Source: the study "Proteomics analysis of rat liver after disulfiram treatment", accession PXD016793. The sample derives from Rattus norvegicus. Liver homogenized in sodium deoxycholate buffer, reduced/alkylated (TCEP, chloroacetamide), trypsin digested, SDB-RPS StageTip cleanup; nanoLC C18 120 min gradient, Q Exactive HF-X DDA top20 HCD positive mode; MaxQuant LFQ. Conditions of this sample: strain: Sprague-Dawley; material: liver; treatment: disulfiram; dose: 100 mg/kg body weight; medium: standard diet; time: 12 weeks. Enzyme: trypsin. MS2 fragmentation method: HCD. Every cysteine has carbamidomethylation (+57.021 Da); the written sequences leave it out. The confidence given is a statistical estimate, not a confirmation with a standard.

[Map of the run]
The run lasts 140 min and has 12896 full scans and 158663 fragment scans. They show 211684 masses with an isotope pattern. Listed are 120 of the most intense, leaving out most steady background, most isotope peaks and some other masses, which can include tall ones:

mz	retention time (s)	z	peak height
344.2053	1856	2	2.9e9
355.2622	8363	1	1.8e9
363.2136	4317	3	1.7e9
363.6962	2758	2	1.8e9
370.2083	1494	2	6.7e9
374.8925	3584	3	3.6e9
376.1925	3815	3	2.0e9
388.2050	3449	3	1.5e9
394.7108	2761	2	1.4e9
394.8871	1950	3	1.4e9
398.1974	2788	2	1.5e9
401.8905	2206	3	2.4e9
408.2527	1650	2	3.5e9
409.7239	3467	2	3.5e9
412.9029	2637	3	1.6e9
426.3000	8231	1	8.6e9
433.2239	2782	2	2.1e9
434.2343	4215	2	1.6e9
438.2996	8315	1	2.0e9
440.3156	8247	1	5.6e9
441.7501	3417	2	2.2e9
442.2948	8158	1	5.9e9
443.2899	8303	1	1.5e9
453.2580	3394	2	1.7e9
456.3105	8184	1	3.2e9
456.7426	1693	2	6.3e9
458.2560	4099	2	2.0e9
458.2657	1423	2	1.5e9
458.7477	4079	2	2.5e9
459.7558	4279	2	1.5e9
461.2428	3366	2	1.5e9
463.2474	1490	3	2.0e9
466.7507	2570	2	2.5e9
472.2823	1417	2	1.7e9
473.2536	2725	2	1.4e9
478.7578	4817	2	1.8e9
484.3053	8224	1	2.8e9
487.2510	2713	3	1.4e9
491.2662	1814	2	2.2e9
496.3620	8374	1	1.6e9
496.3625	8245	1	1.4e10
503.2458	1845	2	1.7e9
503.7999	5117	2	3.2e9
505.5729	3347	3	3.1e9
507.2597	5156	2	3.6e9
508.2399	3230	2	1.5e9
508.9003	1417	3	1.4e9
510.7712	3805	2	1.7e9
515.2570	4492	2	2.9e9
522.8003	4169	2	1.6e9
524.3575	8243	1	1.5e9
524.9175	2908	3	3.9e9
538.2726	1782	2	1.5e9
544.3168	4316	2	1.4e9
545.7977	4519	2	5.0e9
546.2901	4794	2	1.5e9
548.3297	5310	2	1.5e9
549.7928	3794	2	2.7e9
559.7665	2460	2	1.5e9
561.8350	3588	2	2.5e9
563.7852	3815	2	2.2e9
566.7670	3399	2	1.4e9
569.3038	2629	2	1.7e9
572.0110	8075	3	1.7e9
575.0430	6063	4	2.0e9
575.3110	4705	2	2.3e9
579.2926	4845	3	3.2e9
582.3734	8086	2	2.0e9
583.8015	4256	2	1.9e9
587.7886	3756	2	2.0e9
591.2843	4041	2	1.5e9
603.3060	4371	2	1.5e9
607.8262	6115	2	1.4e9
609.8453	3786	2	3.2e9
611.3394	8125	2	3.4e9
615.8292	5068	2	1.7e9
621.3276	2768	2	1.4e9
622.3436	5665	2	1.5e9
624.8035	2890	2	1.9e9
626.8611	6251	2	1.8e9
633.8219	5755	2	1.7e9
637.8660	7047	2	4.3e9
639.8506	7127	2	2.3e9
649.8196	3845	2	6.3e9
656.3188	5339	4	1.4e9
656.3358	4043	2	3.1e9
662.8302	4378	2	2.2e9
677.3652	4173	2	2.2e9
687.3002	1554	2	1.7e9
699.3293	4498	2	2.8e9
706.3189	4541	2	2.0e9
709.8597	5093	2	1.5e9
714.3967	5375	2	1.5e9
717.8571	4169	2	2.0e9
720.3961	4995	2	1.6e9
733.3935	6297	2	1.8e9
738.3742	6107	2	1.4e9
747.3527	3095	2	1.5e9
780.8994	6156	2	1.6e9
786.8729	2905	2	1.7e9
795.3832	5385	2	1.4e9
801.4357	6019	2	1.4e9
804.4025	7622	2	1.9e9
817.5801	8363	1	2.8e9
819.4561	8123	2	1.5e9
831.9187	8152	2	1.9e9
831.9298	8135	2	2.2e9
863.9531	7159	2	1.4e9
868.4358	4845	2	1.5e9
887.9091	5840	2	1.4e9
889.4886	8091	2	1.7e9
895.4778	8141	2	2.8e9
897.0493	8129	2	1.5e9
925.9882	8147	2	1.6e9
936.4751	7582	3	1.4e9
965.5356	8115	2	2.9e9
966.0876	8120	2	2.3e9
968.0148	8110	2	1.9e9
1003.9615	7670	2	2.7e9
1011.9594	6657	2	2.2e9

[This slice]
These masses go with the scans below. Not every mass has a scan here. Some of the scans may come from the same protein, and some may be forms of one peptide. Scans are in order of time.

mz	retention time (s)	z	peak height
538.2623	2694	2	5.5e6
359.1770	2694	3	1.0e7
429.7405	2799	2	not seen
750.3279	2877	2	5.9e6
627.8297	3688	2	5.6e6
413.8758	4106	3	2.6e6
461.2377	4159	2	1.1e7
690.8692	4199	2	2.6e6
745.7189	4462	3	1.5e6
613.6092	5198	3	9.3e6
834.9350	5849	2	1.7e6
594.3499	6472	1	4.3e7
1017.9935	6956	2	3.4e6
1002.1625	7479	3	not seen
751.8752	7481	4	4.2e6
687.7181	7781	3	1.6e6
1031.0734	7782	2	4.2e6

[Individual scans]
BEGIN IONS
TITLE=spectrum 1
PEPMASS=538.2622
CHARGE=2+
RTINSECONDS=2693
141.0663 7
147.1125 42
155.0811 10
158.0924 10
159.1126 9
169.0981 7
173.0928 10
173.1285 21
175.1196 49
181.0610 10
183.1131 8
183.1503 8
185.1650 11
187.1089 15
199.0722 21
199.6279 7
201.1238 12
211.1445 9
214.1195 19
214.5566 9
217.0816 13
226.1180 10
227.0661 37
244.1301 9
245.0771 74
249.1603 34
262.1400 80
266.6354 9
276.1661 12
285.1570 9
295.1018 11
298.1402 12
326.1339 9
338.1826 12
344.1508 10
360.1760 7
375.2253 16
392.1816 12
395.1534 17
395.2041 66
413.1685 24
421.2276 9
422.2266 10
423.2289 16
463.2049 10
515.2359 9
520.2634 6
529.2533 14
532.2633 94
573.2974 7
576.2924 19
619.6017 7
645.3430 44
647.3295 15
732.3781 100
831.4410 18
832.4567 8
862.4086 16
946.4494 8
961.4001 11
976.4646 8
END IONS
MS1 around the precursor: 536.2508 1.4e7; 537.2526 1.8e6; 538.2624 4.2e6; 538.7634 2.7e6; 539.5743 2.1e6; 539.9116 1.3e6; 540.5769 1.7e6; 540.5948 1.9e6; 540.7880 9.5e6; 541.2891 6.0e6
Explained peaks:
158.0924: y(1)-NH3
159.1126: int(VS-CO)
169.0981: int(VS-H2O)
173.1285: int(SL-CO)
175.1196: y(1)
183.1131: int(SL-H2O)
187.1089: int(VS)
201.1238: int(SL)
217.0816: a(2)
227.0661: b(2)-H2O
245.0771: b(2)
266.6354: y(4)(2+)
326.1339: b(3)-H2O
338.1826: y(2)
395.2041: y(3)
413.1685: b(4)-H2O
515.2359: y(4)-NH3
529.2533: p-H2O(2+)
532.2633: y(4)
645.3430: y(5)
732.3781: y(6)
831.4410: y(7)
Call: EDVSLHGYR
Confidence in the match: almost certain
From: Twinfilin-1 (Twf1, Q5RJR2)

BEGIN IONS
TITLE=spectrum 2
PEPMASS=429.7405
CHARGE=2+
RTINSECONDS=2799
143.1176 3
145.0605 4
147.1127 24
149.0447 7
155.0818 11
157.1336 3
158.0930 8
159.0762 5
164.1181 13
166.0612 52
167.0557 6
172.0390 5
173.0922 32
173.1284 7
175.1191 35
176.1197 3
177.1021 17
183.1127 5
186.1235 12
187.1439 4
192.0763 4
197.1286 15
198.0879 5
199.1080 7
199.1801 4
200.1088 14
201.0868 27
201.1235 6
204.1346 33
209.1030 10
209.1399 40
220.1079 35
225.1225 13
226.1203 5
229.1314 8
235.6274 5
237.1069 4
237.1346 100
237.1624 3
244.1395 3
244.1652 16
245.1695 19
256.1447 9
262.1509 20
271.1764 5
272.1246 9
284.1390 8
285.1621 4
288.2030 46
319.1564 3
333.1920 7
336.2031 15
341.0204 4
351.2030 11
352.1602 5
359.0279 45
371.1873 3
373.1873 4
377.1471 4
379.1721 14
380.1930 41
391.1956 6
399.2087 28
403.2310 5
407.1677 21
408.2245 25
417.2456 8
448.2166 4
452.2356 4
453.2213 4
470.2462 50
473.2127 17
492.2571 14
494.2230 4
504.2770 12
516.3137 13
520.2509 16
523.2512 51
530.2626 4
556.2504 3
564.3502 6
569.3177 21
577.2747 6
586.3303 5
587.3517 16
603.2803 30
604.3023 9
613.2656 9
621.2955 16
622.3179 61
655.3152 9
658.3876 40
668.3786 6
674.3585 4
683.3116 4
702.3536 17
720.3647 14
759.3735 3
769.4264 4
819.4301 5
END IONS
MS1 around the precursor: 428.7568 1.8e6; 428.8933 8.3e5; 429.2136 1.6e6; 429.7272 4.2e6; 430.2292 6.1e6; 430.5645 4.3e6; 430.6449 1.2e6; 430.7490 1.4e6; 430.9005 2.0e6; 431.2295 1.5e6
Explained peaks:
158.0930: y(1)-NH3
173.0922: a(2)
175.1191: y(1)
201.0868: b(2)
271.1764: y(2)-NH3
272.1246: b(3)
288.2030: y(2)
417.2456: y(3)
516.3137: y(4)
587.3517: y(5)
658.3876: y(6)
769.4264: y(7)-H2O
Call: AEAAVELR
Confidence in the match: highly likely
From: Integrin alpha-IIb (Itga2b, A0A8I6GGN2)

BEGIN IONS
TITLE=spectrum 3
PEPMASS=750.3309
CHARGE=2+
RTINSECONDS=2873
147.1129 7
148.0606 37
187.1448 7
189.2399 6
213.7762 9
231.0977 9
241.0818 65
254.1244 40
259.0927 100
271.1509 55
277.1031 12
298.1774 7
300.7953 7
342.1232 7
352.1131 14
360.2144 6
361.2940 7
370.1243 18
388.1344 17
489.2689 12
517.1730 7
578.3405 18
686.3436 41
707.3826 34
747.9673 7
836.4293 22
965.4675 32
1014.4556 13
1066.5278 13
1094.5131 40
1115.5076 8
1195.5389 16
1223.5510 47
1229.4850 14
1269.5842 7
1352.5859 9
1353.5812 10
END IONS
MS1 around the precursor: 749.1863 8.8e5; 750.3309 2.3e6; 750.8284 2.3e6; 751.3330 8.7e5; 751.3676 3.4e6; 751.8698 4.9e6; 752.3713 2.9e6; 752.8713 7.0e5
Explained peaks:
148.0606: y(1)
254.1244: b(2)-NH3
259.0927: y(2)-H2O
271.1509: b(2)
277.1031: y(2)
388.1344: y(3)-H2O
517.1730: y(4)-H2O
578.3405: b(5)
707.3826: b(6)
836.4293: b(7)
965.4675: b(8)
1094.5131: b(9)
1223.5510: b(10)
1352.5859: b(11)
1353.5812: b(11) iso1
Call: NRPPLEEEEEEE
Confidence in the match: almost certain
From: Integrin alpha-IIb (Itga2b, A0A8I6GGN2)

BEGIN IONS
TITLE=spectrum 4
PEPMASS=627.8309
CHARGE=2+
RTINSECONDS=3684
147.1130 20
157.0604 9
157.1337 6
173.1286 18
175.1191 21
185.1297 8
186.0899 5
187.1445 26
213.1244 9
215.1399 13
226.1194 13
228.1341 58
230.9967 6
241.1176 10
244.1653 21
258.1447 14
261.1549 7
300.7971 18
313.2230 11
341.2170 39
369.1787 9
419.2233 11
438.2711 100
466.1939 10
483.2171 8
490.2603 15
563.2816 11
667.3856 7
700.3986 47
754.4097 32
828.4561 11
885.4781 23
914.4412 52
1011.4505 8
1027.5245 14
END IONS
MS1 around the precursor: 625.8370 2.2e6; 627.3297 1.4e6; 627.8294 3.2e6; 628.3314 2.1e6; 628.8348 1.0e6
Explained peaks:
147.1130: y(1)
226.1194: int(QP)
228.1341: b(3)
244.1653: y(2)
313.2230: a(4)
341.2170: b(4)
438.2711: y(4)
754.4097: y(7)
914.4412: b(9)
1027.5245: y(9)
Call: GGLLCSTQPPPK
Confidence in the match: almost certain
From: Integrin alpha-IIb (Itga2b, A0A8I6GGN2)

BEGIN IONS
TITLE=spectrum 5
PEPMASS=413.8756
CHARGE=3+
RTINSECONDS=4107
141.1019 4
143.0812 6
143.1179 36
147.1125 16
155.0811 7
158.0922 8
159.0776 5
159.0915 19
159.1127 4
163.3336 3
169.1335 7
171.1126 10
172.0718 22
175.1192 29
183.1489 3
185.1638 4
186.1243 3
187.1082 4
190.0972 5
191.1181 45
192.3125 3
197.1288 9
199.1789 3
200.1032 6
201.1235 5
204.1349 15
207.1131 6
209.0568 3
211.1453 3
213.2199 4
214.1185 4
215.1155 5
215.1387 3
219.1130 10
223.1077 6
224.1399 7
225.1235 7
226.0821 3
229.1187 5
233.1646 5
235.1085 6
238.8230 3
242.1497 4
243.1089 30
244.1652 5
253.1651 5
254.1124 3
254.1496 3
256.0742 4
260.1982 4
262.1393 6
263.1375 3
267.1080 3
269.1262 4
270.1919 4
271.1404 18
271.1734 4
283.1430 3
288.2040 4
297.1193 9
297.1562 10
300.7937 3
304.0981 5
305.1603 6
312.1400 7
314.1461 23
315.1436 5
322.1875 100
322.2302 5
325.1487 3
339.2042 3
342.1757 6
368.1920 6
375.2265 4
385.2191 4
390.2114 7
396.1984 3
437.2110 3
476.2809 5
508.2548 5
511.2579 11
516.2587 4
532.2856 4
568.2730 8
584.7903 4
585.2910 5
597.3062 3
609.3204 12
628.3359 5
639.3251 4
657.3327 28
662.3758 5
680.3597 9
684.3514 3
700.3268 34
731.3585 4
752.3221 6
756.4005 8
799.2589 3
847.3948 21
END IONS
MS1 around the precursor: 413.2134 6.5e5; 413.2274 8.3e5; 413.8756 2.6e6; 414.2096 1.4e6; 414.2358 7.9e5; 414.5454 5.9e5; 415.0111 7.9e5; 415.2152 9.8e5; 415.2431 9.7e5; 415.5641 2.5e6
Explained peaks:
158.0922: y(1)-NH3
175.1192: y(1)
191.1181: a(2)
219.1130: b(2)
305.1603: y(2)-NH3
322.1875: y(2)
385.2191: int(LRD)
437.2110: y(3)
508.2548: y(4)
511.2579: y(8)(2+)
532.2856: int(FLRD)
584.7903: y(9)(2+)
585.2910: y(9)(2+) iso1
752.3221: y(6)
Call: AFLRDEADFR
Confidence in the match: almost certain
From: Integrin alpha-IIb (Itga2b, A0A8I6GGN2)

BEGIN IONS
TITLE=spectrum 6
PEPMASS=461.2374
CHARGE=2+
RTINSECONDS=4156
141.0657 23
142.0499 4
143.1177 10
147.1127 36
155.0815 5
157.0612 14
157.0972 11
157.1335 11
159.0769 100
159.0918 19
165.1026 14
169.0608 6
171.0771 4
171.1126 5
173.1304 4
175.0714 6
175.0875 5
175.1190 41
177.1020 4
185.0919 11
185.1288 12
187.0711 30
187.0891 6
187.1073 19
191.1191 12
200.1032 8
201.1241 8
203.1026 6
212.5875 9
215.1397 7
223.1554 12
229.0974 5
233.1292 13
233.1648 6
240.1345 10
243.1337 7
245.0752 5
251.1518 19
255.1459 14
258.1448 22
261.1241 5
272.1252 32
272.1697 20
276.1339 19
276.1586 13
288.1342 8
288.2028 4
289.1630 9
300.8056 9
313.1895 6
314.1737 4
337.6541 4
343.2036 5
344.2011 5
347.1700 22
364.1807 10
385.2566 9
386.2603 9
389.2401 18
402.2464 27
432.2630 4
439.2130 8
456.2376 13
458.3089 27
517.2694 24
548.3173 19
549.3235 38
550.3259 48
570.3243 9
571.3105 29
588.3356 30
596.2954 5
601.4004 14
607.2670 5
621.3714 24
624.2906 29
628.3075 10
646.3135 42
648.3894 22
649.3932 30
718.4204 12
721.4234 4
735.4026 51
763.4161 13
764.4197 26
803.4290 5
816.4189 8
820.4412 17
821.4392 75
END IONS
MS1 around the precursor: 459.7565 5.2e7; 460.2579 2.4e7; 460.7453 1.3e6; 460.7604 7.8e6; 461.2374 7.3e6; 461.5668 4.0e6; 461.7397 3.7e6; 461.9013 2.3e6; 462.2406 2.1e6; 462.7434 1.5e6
Explained peaks:
147.1127: y(1)
159.0769: a(2)
169.0608: b(2)-H2O
187.0711: b(2)
258.1448: y(2)-H2O
276.1586: y(2)
313.1895: int(QAL)
314.1737: int(ALE)
347.1700: int(AFQ)
389.2401: y(3)
570.3243: y(5)-H2O
571.3105: y(5)-NH3
588.3356: y(5)
628.3075: b(6)-H2O
646.3135: b(6)
735.4026: y(6)
Call: DAFQALEK
Confidence in the match: more likely than not
From: Twinfilin-1 (Twf1, Q5RJR2), if the peptide is right
Another precursor seems to contribute: HLMGQGLEDLNR, 3+, precursor 461.57. Ions: y(1) 175.1190, b(2) 251.1518, y(2) 289.1630, y(3) 402.2464, b(4) 439.2130, y(4) 517.2694, b(6) 624.2906, y(7) 816.4189

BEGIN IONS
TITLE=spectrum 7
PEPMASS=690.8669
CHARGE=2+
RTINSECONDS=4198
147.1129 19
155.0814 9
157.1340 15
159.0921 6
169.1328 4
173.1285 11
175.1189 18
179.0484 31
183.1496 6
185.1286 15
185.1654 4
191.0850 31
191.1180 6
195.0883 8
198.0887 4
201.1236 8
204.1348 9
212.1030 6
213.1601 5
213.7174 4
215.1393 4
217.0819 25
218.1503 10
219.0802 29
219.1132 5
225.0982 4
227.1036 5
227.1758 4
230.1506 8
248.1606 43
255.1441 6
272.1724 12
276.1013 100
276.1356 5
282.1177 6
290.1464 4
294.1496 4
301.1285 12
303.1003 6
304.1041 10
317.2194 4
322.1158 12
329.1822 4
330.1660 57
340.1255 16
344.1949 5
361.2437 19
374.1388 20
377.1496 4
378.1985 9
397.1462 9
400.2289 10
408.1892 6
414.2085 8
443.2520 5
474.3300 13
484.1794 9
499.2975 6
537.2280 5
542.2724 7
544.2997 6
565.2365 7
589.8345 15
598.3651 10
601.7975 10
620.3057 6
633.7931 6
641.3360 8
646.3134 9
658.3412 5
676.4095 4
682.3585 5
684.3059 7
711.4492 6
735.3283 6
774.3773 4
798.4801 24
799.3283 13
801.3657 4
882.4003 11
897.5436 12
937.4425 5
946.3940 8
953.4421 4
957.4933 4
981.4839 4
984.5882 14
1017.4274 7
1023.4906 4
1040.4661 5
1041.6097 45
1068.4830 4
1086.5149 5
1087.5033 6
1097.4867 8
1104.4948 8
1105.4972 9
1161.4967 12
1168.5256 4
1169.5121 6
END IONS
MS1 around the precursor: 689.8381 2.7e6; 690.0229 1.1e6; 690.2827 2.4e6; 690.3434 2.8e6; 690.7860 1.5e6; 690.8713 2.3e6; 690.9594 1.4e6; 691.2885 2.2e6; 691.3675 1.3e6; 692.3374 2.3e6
Explained peaks:
175.1189: y(1)
255.1441: y(2)-NH3
272.1724: y(2)
282.1177: int(SHG)
322.1158: b(3)-H2O
340.1255: b(3)
397.1462: b(4)
400.2289: y(4)
484.1794: b(5)
499.2975: y(5)
565.2365: b(6)-H2O
589.8345: y(12)(2+)
598.3651: y(6)
682.3585: p-NH3(2+)
711.4492: y(7)
798.4801: y(8)
897.5436: y(9)
984.5882: y(10)
1041.6097: y(11)
Call: DSHGSVSIVVGAPR
Confidence in the match: almost certain
From: Integrin alpha-IIb (Itga2b, A0A8I6GGN2)
Another precursor seems to contribute: M[Oxidation]AGSAFDFENM[Oxidation]K, 2+, precursor 690.28. Ions: y(1) 147.1129, b(2) 219.0802, b(3) 276.1013, y(2) 294.1496, y(3) 408.1892, y(6) 799.3283, y(7) 946.3940, y(8) 1017.4274

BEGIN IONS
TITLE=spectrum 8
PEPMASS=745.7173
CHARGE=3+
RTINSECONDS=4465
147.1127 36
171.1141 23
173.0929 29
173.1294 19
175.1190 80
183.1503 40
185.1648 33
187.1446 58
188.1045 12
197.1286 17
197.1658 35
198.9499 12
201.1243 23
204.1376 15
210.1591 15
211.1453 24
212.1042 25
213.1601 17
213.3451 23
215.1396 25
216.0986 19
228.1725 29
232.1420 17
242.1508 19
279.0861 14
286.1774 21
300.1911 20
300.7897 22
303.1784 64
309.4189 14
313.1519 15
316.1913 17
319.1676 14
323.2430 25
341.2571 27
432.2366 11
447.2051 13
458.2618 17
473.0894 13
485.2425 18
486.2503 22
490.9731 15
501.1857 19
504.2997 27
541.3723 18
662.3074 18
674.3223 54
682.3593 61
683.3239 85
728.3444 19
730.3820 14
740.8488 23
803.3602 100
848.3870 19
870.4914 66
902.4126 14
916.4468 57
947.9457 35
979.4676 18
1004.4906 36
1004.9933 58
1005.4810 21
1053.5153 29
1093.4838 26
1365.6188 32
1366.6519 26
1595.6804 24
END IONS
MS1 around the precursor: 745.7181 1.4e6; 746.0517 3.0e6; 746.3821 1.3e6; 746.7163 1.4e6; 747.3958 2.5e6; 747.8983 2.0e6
Explained peaks:
173.1294: int(LS-CO)
175.1190: y(1)
185.1648: int(VL-CO)
188.1045: int(TN-CO)
201.1243: int(LS)
210.1591: b(2)-H2O
211.1453: b(2)-NH3
213.1601: int(VL)
216.0986: int(TN)
228.1725: b(2)
300.1911: int(VLS)
303.1784: y(2)
313.1519: int(PTN)
323.2430: b(3)-H2O
341.2571: b(3)
541.3723: b(5)
674.3223: y(5)
683.3239: y(11)(2+)
740.8488: y(12)(2+)
803.3602: y(6)
870.4914: b(8)
916.4468: y(7)
947.9457: y(16)(2+)
1004.4906: y(17)(2+)
1004.9933: y(17)(2+) iso1
1053.5153: y(8)
1595.6804: y(13)
Call: KVLSLVDDPTNHIENQEQR
Confidence in the match: almost certain
From: Large ribosomal subunit protein mL37 (Mrpl37, Q6AXT0)

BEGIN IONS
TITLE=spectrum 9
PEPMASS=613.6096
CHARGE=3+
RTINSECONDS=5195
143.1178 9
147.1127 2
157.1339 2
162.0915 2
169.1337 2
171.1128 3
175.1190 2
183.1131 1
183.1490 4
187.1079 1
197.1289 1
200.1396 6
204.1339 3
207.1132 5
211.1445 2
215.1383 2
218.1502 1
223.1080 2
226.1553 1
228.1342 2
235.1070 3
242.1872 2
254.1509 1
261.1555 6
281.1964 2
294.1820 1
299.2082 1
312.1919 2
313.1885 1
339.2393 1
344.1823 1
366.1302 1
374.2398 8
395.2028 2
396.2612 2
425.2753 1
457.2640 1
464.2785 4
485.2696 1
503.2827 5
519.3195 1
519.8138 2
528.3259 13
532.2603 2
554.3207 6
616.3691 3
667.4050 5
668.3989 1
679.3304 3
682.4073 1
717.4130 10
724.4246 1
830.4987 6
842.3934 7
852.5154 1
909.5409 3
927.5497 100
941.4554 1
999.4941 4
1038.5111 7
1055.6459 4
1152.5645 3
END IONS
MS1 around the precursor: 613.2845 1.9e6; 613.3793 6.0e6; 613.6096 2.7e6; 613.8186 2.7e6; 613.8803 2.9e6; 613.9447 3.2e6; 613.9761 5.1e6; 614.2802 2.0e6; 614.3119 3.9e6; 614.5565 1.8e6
Explained peaks:
175.1190: y(1)
207.1132: a(2)
235.1070: b(2)
395.2028: y(3)
532.2603: y(4)
679.3304: y(5)
842.3934: y(6)
941.4554: y(7)
1038.5111: y(8)
1152.5645: y(9)
Call: FSYDSSNPVYFHGYR
Confidence in the match: highly likely
From: Integrin alpha-IIb (Itga2b, A0A8I6GGN2)
Another precursor seems to contribute: GIKPITLELGGK, 2+, precursor 613.38. Ions: y(1) 147.1127, b(2) 171.1128, y(2) 204.1339, y(3) 261.1555, b(3) 299.2082, y(4) 374.2398, b(4) 396.2612, y(5) 503.2827, y(6) 616.3691, y(7) 717.4130, y(8) 830.4987, b(8) 852.5154, y(9) 927.5497, y(10) 1055.6459

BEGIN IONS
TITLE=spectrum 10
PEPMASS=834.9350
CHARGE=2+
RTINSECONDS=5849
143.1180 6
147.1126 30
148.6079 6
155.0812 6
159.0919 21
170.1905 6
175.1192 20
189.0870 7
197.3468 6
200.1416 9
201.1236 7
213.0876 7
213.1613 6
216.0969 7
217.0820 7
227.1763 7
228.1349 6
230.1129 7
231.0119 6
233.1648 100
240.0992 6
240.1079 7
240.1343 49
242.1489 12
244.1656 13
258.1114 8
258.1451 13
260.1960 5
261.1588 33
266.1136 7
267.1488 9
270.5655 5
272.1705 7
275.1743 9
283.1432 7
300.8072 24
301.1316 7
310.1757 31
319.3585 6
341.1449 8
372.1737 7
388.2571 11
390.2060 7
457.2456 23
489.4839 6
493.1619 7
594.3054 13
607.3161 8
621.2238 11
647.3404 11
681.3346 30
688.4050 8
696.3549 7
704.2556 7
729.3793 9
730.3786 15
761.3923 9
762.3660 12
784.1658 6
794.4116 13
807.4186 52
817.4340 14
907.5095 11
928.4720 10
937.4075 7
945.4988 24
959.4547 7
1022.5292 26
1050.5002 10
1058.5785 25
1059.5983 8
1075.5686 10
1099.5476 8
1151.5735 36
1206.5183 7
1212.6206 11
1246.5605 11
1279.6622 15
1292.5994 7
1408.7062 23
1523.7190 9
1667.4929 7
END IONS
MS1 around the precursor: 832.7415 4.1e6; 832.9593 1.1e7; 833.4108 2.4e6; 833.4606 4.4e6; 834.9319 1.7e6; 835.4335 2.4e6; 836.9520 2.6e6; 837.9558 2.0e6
Explained peaks:
147.1126: y(1)
201.1236: int(LS)
227.1763: int(LL)
233.1648: a(2)
240.1343: int(EK-H2O)
258.1451: int(EK)
261.1588: b(2)
310.1757: y(2)
390.2060: b(3)
457.2456: y(3)
594.3054: y(4)
647.3404: b(5)
681.3346: y(5)
696.3549: y(11)-NH3(2+)
761.3923: y(12)(2+)
762.3660: b(6)
794.4116: y(6)
907.5095: y(7)
1022.5292: y(8)
1075.5686: b(9)
1151.5735: y(9)
1212.6206: b(10)
1279.6622: y(10)
1408.7062: y(11)
Call: FIEKEDLLSHFYK
Confidence in the match: almost certain
From: Lysophosphatidylglycerol acyltransferase 1 (Lpgat1, F1LTX8)

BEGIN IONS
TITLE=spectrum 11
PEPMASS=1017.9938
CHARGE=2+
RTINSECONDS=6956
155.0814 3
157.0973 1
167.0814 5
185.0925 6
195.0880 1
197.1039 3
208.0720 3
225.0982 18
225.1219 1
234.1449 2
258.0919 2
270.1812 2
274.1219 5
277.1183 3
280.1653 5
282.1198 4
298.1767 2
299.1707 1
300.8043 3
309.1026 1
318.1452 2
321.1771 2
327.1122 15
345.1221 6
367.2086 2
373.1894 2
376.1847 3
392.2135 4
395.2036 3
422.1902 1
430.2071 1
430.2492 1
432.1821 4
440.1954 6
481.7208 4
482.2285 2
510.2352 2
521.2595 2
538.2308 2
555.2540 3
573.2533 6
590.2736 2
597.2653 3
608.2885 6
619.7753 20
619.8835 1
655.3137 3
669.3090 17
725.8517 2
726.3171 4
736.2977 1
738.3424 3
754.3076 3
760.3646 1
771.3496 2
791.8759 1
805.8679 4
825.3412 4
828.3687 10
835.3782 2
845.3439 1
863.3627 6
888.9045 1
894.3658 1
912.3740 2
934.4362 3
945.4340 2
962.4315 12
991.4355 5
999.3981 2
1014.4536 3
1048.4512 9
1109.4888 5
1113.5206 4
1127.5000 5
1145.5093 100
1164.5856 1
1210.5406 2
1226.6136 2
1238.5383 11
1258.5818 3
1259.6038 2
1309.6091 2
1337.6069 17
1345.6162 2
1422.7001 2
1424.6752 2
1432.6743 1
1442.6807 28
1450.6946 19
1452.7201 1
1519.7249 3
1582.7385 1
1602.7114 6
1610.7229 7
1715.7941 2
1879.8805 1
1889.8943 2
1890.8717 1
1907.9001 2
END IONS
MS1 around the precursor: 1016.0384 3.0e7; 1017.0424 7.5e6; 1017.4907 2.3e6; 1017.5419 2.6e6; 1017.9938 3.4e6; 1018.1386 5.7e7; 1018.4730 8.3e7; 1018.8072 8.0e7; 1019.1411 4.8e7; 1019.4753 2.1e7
Explained peaks:
299.1707: b(3)
430.2492: y(3)
573.2533: y(4)-NH3
590.2736: y(4)
1164.5856: y(10)
Call: ALNANQEETGGVFLCPWK at M+1
Confidence in the match: about even
From: Integrin alpha-IIb (Itga2b, A0A8I6GGN2), if the peptide is right

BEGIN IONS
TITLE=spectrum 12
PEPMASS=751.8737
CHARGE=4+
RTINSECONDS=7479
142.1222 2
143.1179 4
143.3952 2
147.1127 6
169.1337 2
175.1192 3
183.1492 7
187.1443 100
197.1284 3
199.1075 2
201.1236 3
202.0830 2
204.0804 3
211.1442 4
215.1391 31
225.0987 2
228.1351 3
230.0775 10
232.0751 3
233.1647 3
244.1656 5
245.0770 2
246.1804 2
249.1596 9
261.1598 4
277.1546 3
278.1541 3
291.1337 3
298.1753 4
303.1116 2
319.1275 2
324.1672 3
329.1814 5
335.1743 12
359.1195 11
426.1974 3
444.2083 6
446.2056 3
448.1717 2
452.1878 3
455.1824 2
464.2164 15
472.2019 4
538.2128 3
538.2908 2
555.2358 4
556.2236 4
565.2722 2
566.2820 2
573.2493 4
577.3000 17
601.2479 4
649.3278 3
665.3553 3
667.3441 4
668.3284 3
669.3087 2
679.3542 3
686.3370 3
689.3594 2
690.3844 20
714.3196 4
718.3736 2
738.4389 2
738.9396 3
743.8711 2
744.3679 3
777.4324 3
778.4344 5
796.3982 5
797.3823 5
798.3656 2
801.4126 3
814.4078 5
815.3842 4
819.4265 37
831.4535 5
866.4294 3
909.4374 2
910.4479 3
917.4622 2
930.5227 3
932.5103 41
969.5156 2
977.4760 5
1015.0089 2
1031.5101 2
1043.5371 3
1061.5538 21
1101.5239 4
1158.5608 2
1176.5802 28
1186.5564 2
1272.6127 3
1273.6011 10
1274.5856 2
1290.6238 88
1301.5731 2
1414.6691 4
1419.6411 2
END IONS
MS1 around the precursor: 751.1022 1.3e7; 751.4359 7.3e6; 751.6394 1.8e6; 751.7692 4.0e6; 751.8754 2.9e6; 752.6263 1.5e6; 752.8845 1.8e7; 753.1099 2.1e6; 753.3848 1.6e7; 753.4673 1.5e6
Explained peaks:
147.1127: y(1)
225.0987: b(2)
246.1804: y(2)
324.1672: b(3)
538.2908: y(4)
566.2820: b(5)
649.3278: b(6)-H2O
667.3441: b(6)
796.3982: b(7)-H2O
814.4078: b(7)
909.4374: y(15)(2+)
977.4760: b(8)
1419.6411: y(11)
Call: SHVLETFYPISPTIDLQECHVYEVK
Confidence in the match: highly likely
From: Large ribosomal subunit protein mL37 (Mrpl37, Q6AXT0)

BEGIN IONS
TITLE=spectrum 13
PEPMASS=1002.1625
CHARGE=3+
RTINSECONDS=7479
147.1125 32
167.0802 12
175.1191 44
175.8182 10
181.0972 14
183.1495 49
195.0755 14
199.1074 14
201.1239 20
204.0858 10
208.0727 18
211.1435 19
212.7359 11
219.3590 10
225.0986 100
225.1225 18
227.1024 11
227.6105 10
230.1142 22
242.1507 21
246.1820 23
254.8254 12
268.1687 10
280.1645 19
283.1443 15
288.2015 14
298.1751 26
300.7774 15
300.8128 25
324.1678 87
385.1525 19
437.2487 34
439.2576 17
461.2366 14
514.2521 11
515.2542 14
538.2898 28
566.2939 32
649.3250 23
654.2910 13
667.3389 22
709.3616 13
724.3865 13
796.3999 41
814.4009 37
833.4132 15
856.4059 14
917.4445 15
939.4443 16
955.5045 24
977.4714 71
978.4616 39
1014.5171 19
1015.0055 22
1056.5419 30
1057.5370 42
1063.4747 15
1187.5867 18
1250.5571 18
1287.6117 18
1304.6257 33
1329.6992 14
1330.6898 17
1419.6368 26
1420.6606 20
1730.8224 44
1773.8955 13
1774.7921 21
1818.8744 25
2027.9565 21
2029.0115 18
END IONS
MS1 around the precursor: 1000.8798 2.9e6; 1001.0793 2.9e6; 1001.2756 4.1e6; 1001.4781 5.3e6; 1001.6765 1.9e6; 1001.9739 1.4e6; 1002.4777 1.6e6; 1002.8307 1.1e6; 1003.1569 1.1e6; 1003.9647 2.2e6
The same neutral mass as scan 12, in a different charge state and at about the same time. The peaks in common include that scan's b(5), b(6), b(7), b(8), y(1), y(2), y(4) and y(11).
Explained peaks:
147.1125: y(1)
181.0972: int(PT-H2O)
183.1495: int(PI-CO)
199.1074: int(PT)
201.1239: int(IS)
211.1435: int(PI)
225.0986: b(2)
242.1507: int(LQ)
246.1820: y(2)
280.1645: int(PIS-H2O)
298.1751: int(PIS)
324.1678: b(3)
437.2487: b(4)
461.2366: int(YPIS)
538.2898: y(4)
566.2939: b(5)
649.3250: b(6)-H2O
667.3389: b(6)
796.3999: b(7)-H2O
814.4009: b(7)
977.4714: b(8)
1014.5171: y(17)(2+)
1063.4747: y(8)
1187.5867: b(10)
1287.6117: y(10)-NH3
1304.6257: y(10)
1419.6368: y(11)
1420.6606: b(24)-H2O(2+)
1730.8224: y(14)
Call: SHVLETFYPISPTIDLQECHVYEVK
Confidence in the match: almost certain
From: Large ribosomal subunit protein mL37 (Mrpl37, Q6AXT0)

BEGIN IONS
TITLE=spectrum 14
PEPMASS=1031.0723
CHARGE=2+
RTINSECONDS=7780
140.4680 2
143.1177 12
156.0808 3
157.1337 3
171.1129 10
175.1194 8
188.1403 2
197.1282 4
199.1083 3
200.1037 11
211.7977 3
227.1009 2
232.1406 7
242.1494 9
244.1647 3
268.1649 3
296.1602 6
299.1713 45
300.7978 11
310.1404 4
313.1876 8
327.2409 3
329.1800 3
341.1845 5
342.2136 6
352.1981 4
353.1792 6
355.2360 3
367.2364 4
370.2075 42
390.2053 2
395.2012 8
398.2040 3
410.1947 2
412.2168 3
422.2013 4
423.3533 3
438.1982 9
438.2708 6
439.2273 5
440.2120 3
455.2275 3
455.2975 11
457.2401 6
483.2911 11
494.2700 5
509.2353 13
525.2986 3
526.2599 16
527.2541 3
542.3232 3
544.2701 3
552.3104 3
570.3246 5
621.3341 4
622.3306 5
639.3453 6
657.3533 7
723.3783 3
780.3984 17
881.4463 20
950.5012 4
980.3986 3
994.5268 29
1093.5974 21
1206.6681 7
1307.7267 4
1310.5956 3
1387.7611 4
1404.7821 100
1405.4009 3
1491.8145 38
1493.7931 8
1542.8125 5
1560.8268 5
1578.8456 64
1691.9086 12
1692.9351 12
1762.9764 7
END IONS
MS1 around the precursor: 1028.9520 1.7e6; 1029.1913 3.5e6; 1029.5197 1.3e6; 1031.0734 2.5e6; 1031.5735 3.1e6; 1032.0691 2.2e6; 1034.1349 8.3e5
Explained peaks:
143.1177: a(2)
171.1129: b(2)
175.1194: y(1)
199.1083: int(PT)
200.1037: int(QA)
232.1406: y(2)
242.1494: int(LQ)
299.1713: b(3)
313.1876: int(LQA)
329.1800: int(TQV)
342.2136: a(4)
352.1981: b(4)-H2O
353.1792: b(4)-NH3
370.2075: b(4)
395.2012: y(3)
455.2975: a(5)
483.2911: b(5)
494.2700: y(4)
552.3104: b(6)-H2O
570.3246: b(6)
622.3306: y(5)
639.3453: b(7)-H2O
657.3533: b(7)
723.3783: y(6)
780.3984: y(7)
881.4463: y(8)
994.5268: y(9)
1093.5974: y(10)
1206.6681: y(11)
1307.7267: y(12)
1387.7611: y(13)-NH3
1404.7821: y(13)
1491.8145: y(14)
1560.8268: y(15)-H2O
1578.8456: y(15)
1762.9764: y(17)
Call: GLQALSSPTLVLTGTQVYGR
Confidence in the match: almost certain
From: Integrin alpha-IIb (Itga2b, A0A8I6GGN2)

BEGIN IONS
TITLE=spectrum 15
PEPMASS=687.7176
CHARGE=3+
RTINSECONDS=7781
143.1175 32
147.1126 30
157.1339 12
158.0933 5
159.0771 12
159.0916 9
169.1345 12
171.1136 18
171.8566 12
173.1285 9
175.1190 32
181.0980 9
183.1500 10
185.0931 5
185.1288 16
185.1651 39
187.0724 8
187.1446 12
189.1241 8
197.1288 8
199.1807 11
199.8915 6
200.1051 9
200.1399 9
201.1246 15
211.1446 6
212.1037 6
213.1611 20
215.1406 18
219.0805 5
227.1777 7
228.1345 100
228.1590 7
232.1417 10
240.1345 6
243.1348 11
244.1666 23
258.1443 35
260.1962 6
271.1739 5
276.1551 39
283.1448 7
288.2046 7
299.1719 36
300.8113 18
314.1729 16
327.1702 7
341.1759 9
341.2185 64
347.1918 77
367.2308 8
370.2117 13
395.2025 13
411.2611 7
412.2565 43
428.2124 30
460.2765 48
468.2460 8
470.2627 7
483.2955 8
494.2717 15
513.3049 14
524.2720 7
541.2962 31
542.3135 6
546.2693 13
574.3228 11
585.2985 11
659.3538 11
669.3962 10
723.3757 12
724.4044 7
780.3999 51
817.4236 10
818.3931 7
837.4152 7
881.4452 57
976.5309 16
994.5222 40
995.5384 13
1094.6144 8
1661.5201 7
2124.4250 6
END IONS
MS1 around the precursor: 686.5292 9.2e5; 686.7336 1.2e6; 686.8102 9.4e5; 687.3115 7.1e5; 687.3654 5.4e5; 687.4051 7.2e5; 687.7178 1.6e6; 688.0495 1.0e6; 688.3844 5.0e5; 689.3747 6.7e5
The same neutral mass as scan 14, at another charge and at about the same time. Recurring here: that scan's y(1), y(2), y(3), y(4), y(6), y(7), y(8) and y(9).
Explained peaks:
143.1175: a(2)
158.0933: y(1)-NH3
171.1136: b(2)
175.1190: y(1)
232.1417: y(2)
271.1739: a(3)
299.1719: b(3)
370.2117: b(4)
395.2025: y(3)
411.2611: int(PTLV)
483.2955: b(5)
494.2717: y(4)
723.3757: y(6)
780.3999: y(7)
881.4452: y(8)
976.5309: y(9)-H2O
994.5222: y(9)
Call: GLQALSSPTLVLTGTQVYGR
Confidence in the match: almost certain
From: Integrin alpha-IIb (Itga2b, A0A8I6GGN2)

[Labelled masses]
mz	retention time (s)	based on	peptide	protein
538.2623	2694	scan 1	EDVSLHGYR	Twf1
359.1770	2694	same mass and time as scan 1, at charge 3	EDVSLHGYR	Twf1
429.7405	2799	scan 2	AEAAVELR	Itga2b
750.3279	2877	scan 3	NRPPLEEEEEEE	Itga2b
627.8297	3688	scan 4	GGLLCSTQPPPK	Itga2b
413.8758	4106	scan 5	AFLRDEADFR	Itga2b
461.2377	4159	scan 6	DAFQALEK (uncertain)	Twf1, if the peptide is right
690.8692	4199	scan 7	DSHGSVSIVVGAPR	Itga2b
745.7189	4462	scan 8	KVLSLVDDPTNHIENQEQR	Mrpl37
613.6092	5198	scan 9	FSYDSSNPVYFHGYR	Itga2b
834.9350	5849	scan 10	FIEKEDLLSHFYK	Lpgat1
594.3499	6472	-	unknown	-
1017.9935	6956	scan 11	ALNANQEETGGVFLCPWK at M+1 (uncertain)	Itga2b, if the peptide is right
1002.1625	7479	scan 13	SHVLETFYPISPTIDLQECHVYEVK	Mrpl37
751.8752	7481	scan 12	SHVLETFYPISPTIDLQECHVYEVK	Mrpl37
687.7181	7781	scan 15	GLQALSSPTLVLTGTQVYGR	Itga2b
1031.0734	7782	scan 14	GLQALSSPTLVLTGTQVYGR	Itga2b

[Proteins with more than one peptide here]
- Scans 2, 3, 4, 5, 7, 9, 14 and 15: 7 peptides of Integrin alpha-IIb (Itga2b, A0A8I6GGN2). These scans cover residues 59-72, 251-265, 366-385, 580-589, 774-781, 852-863 and 1026-1037 of its 1037 residues. Scan 11 may belong here too.
- Scans 8, 12 and 13: 2 peptides of Large ribosomal subunit protein mL37 (Mrpl37, Q6AXT0). These scans cover residues 135-153 and 250-274 of its 423 residues.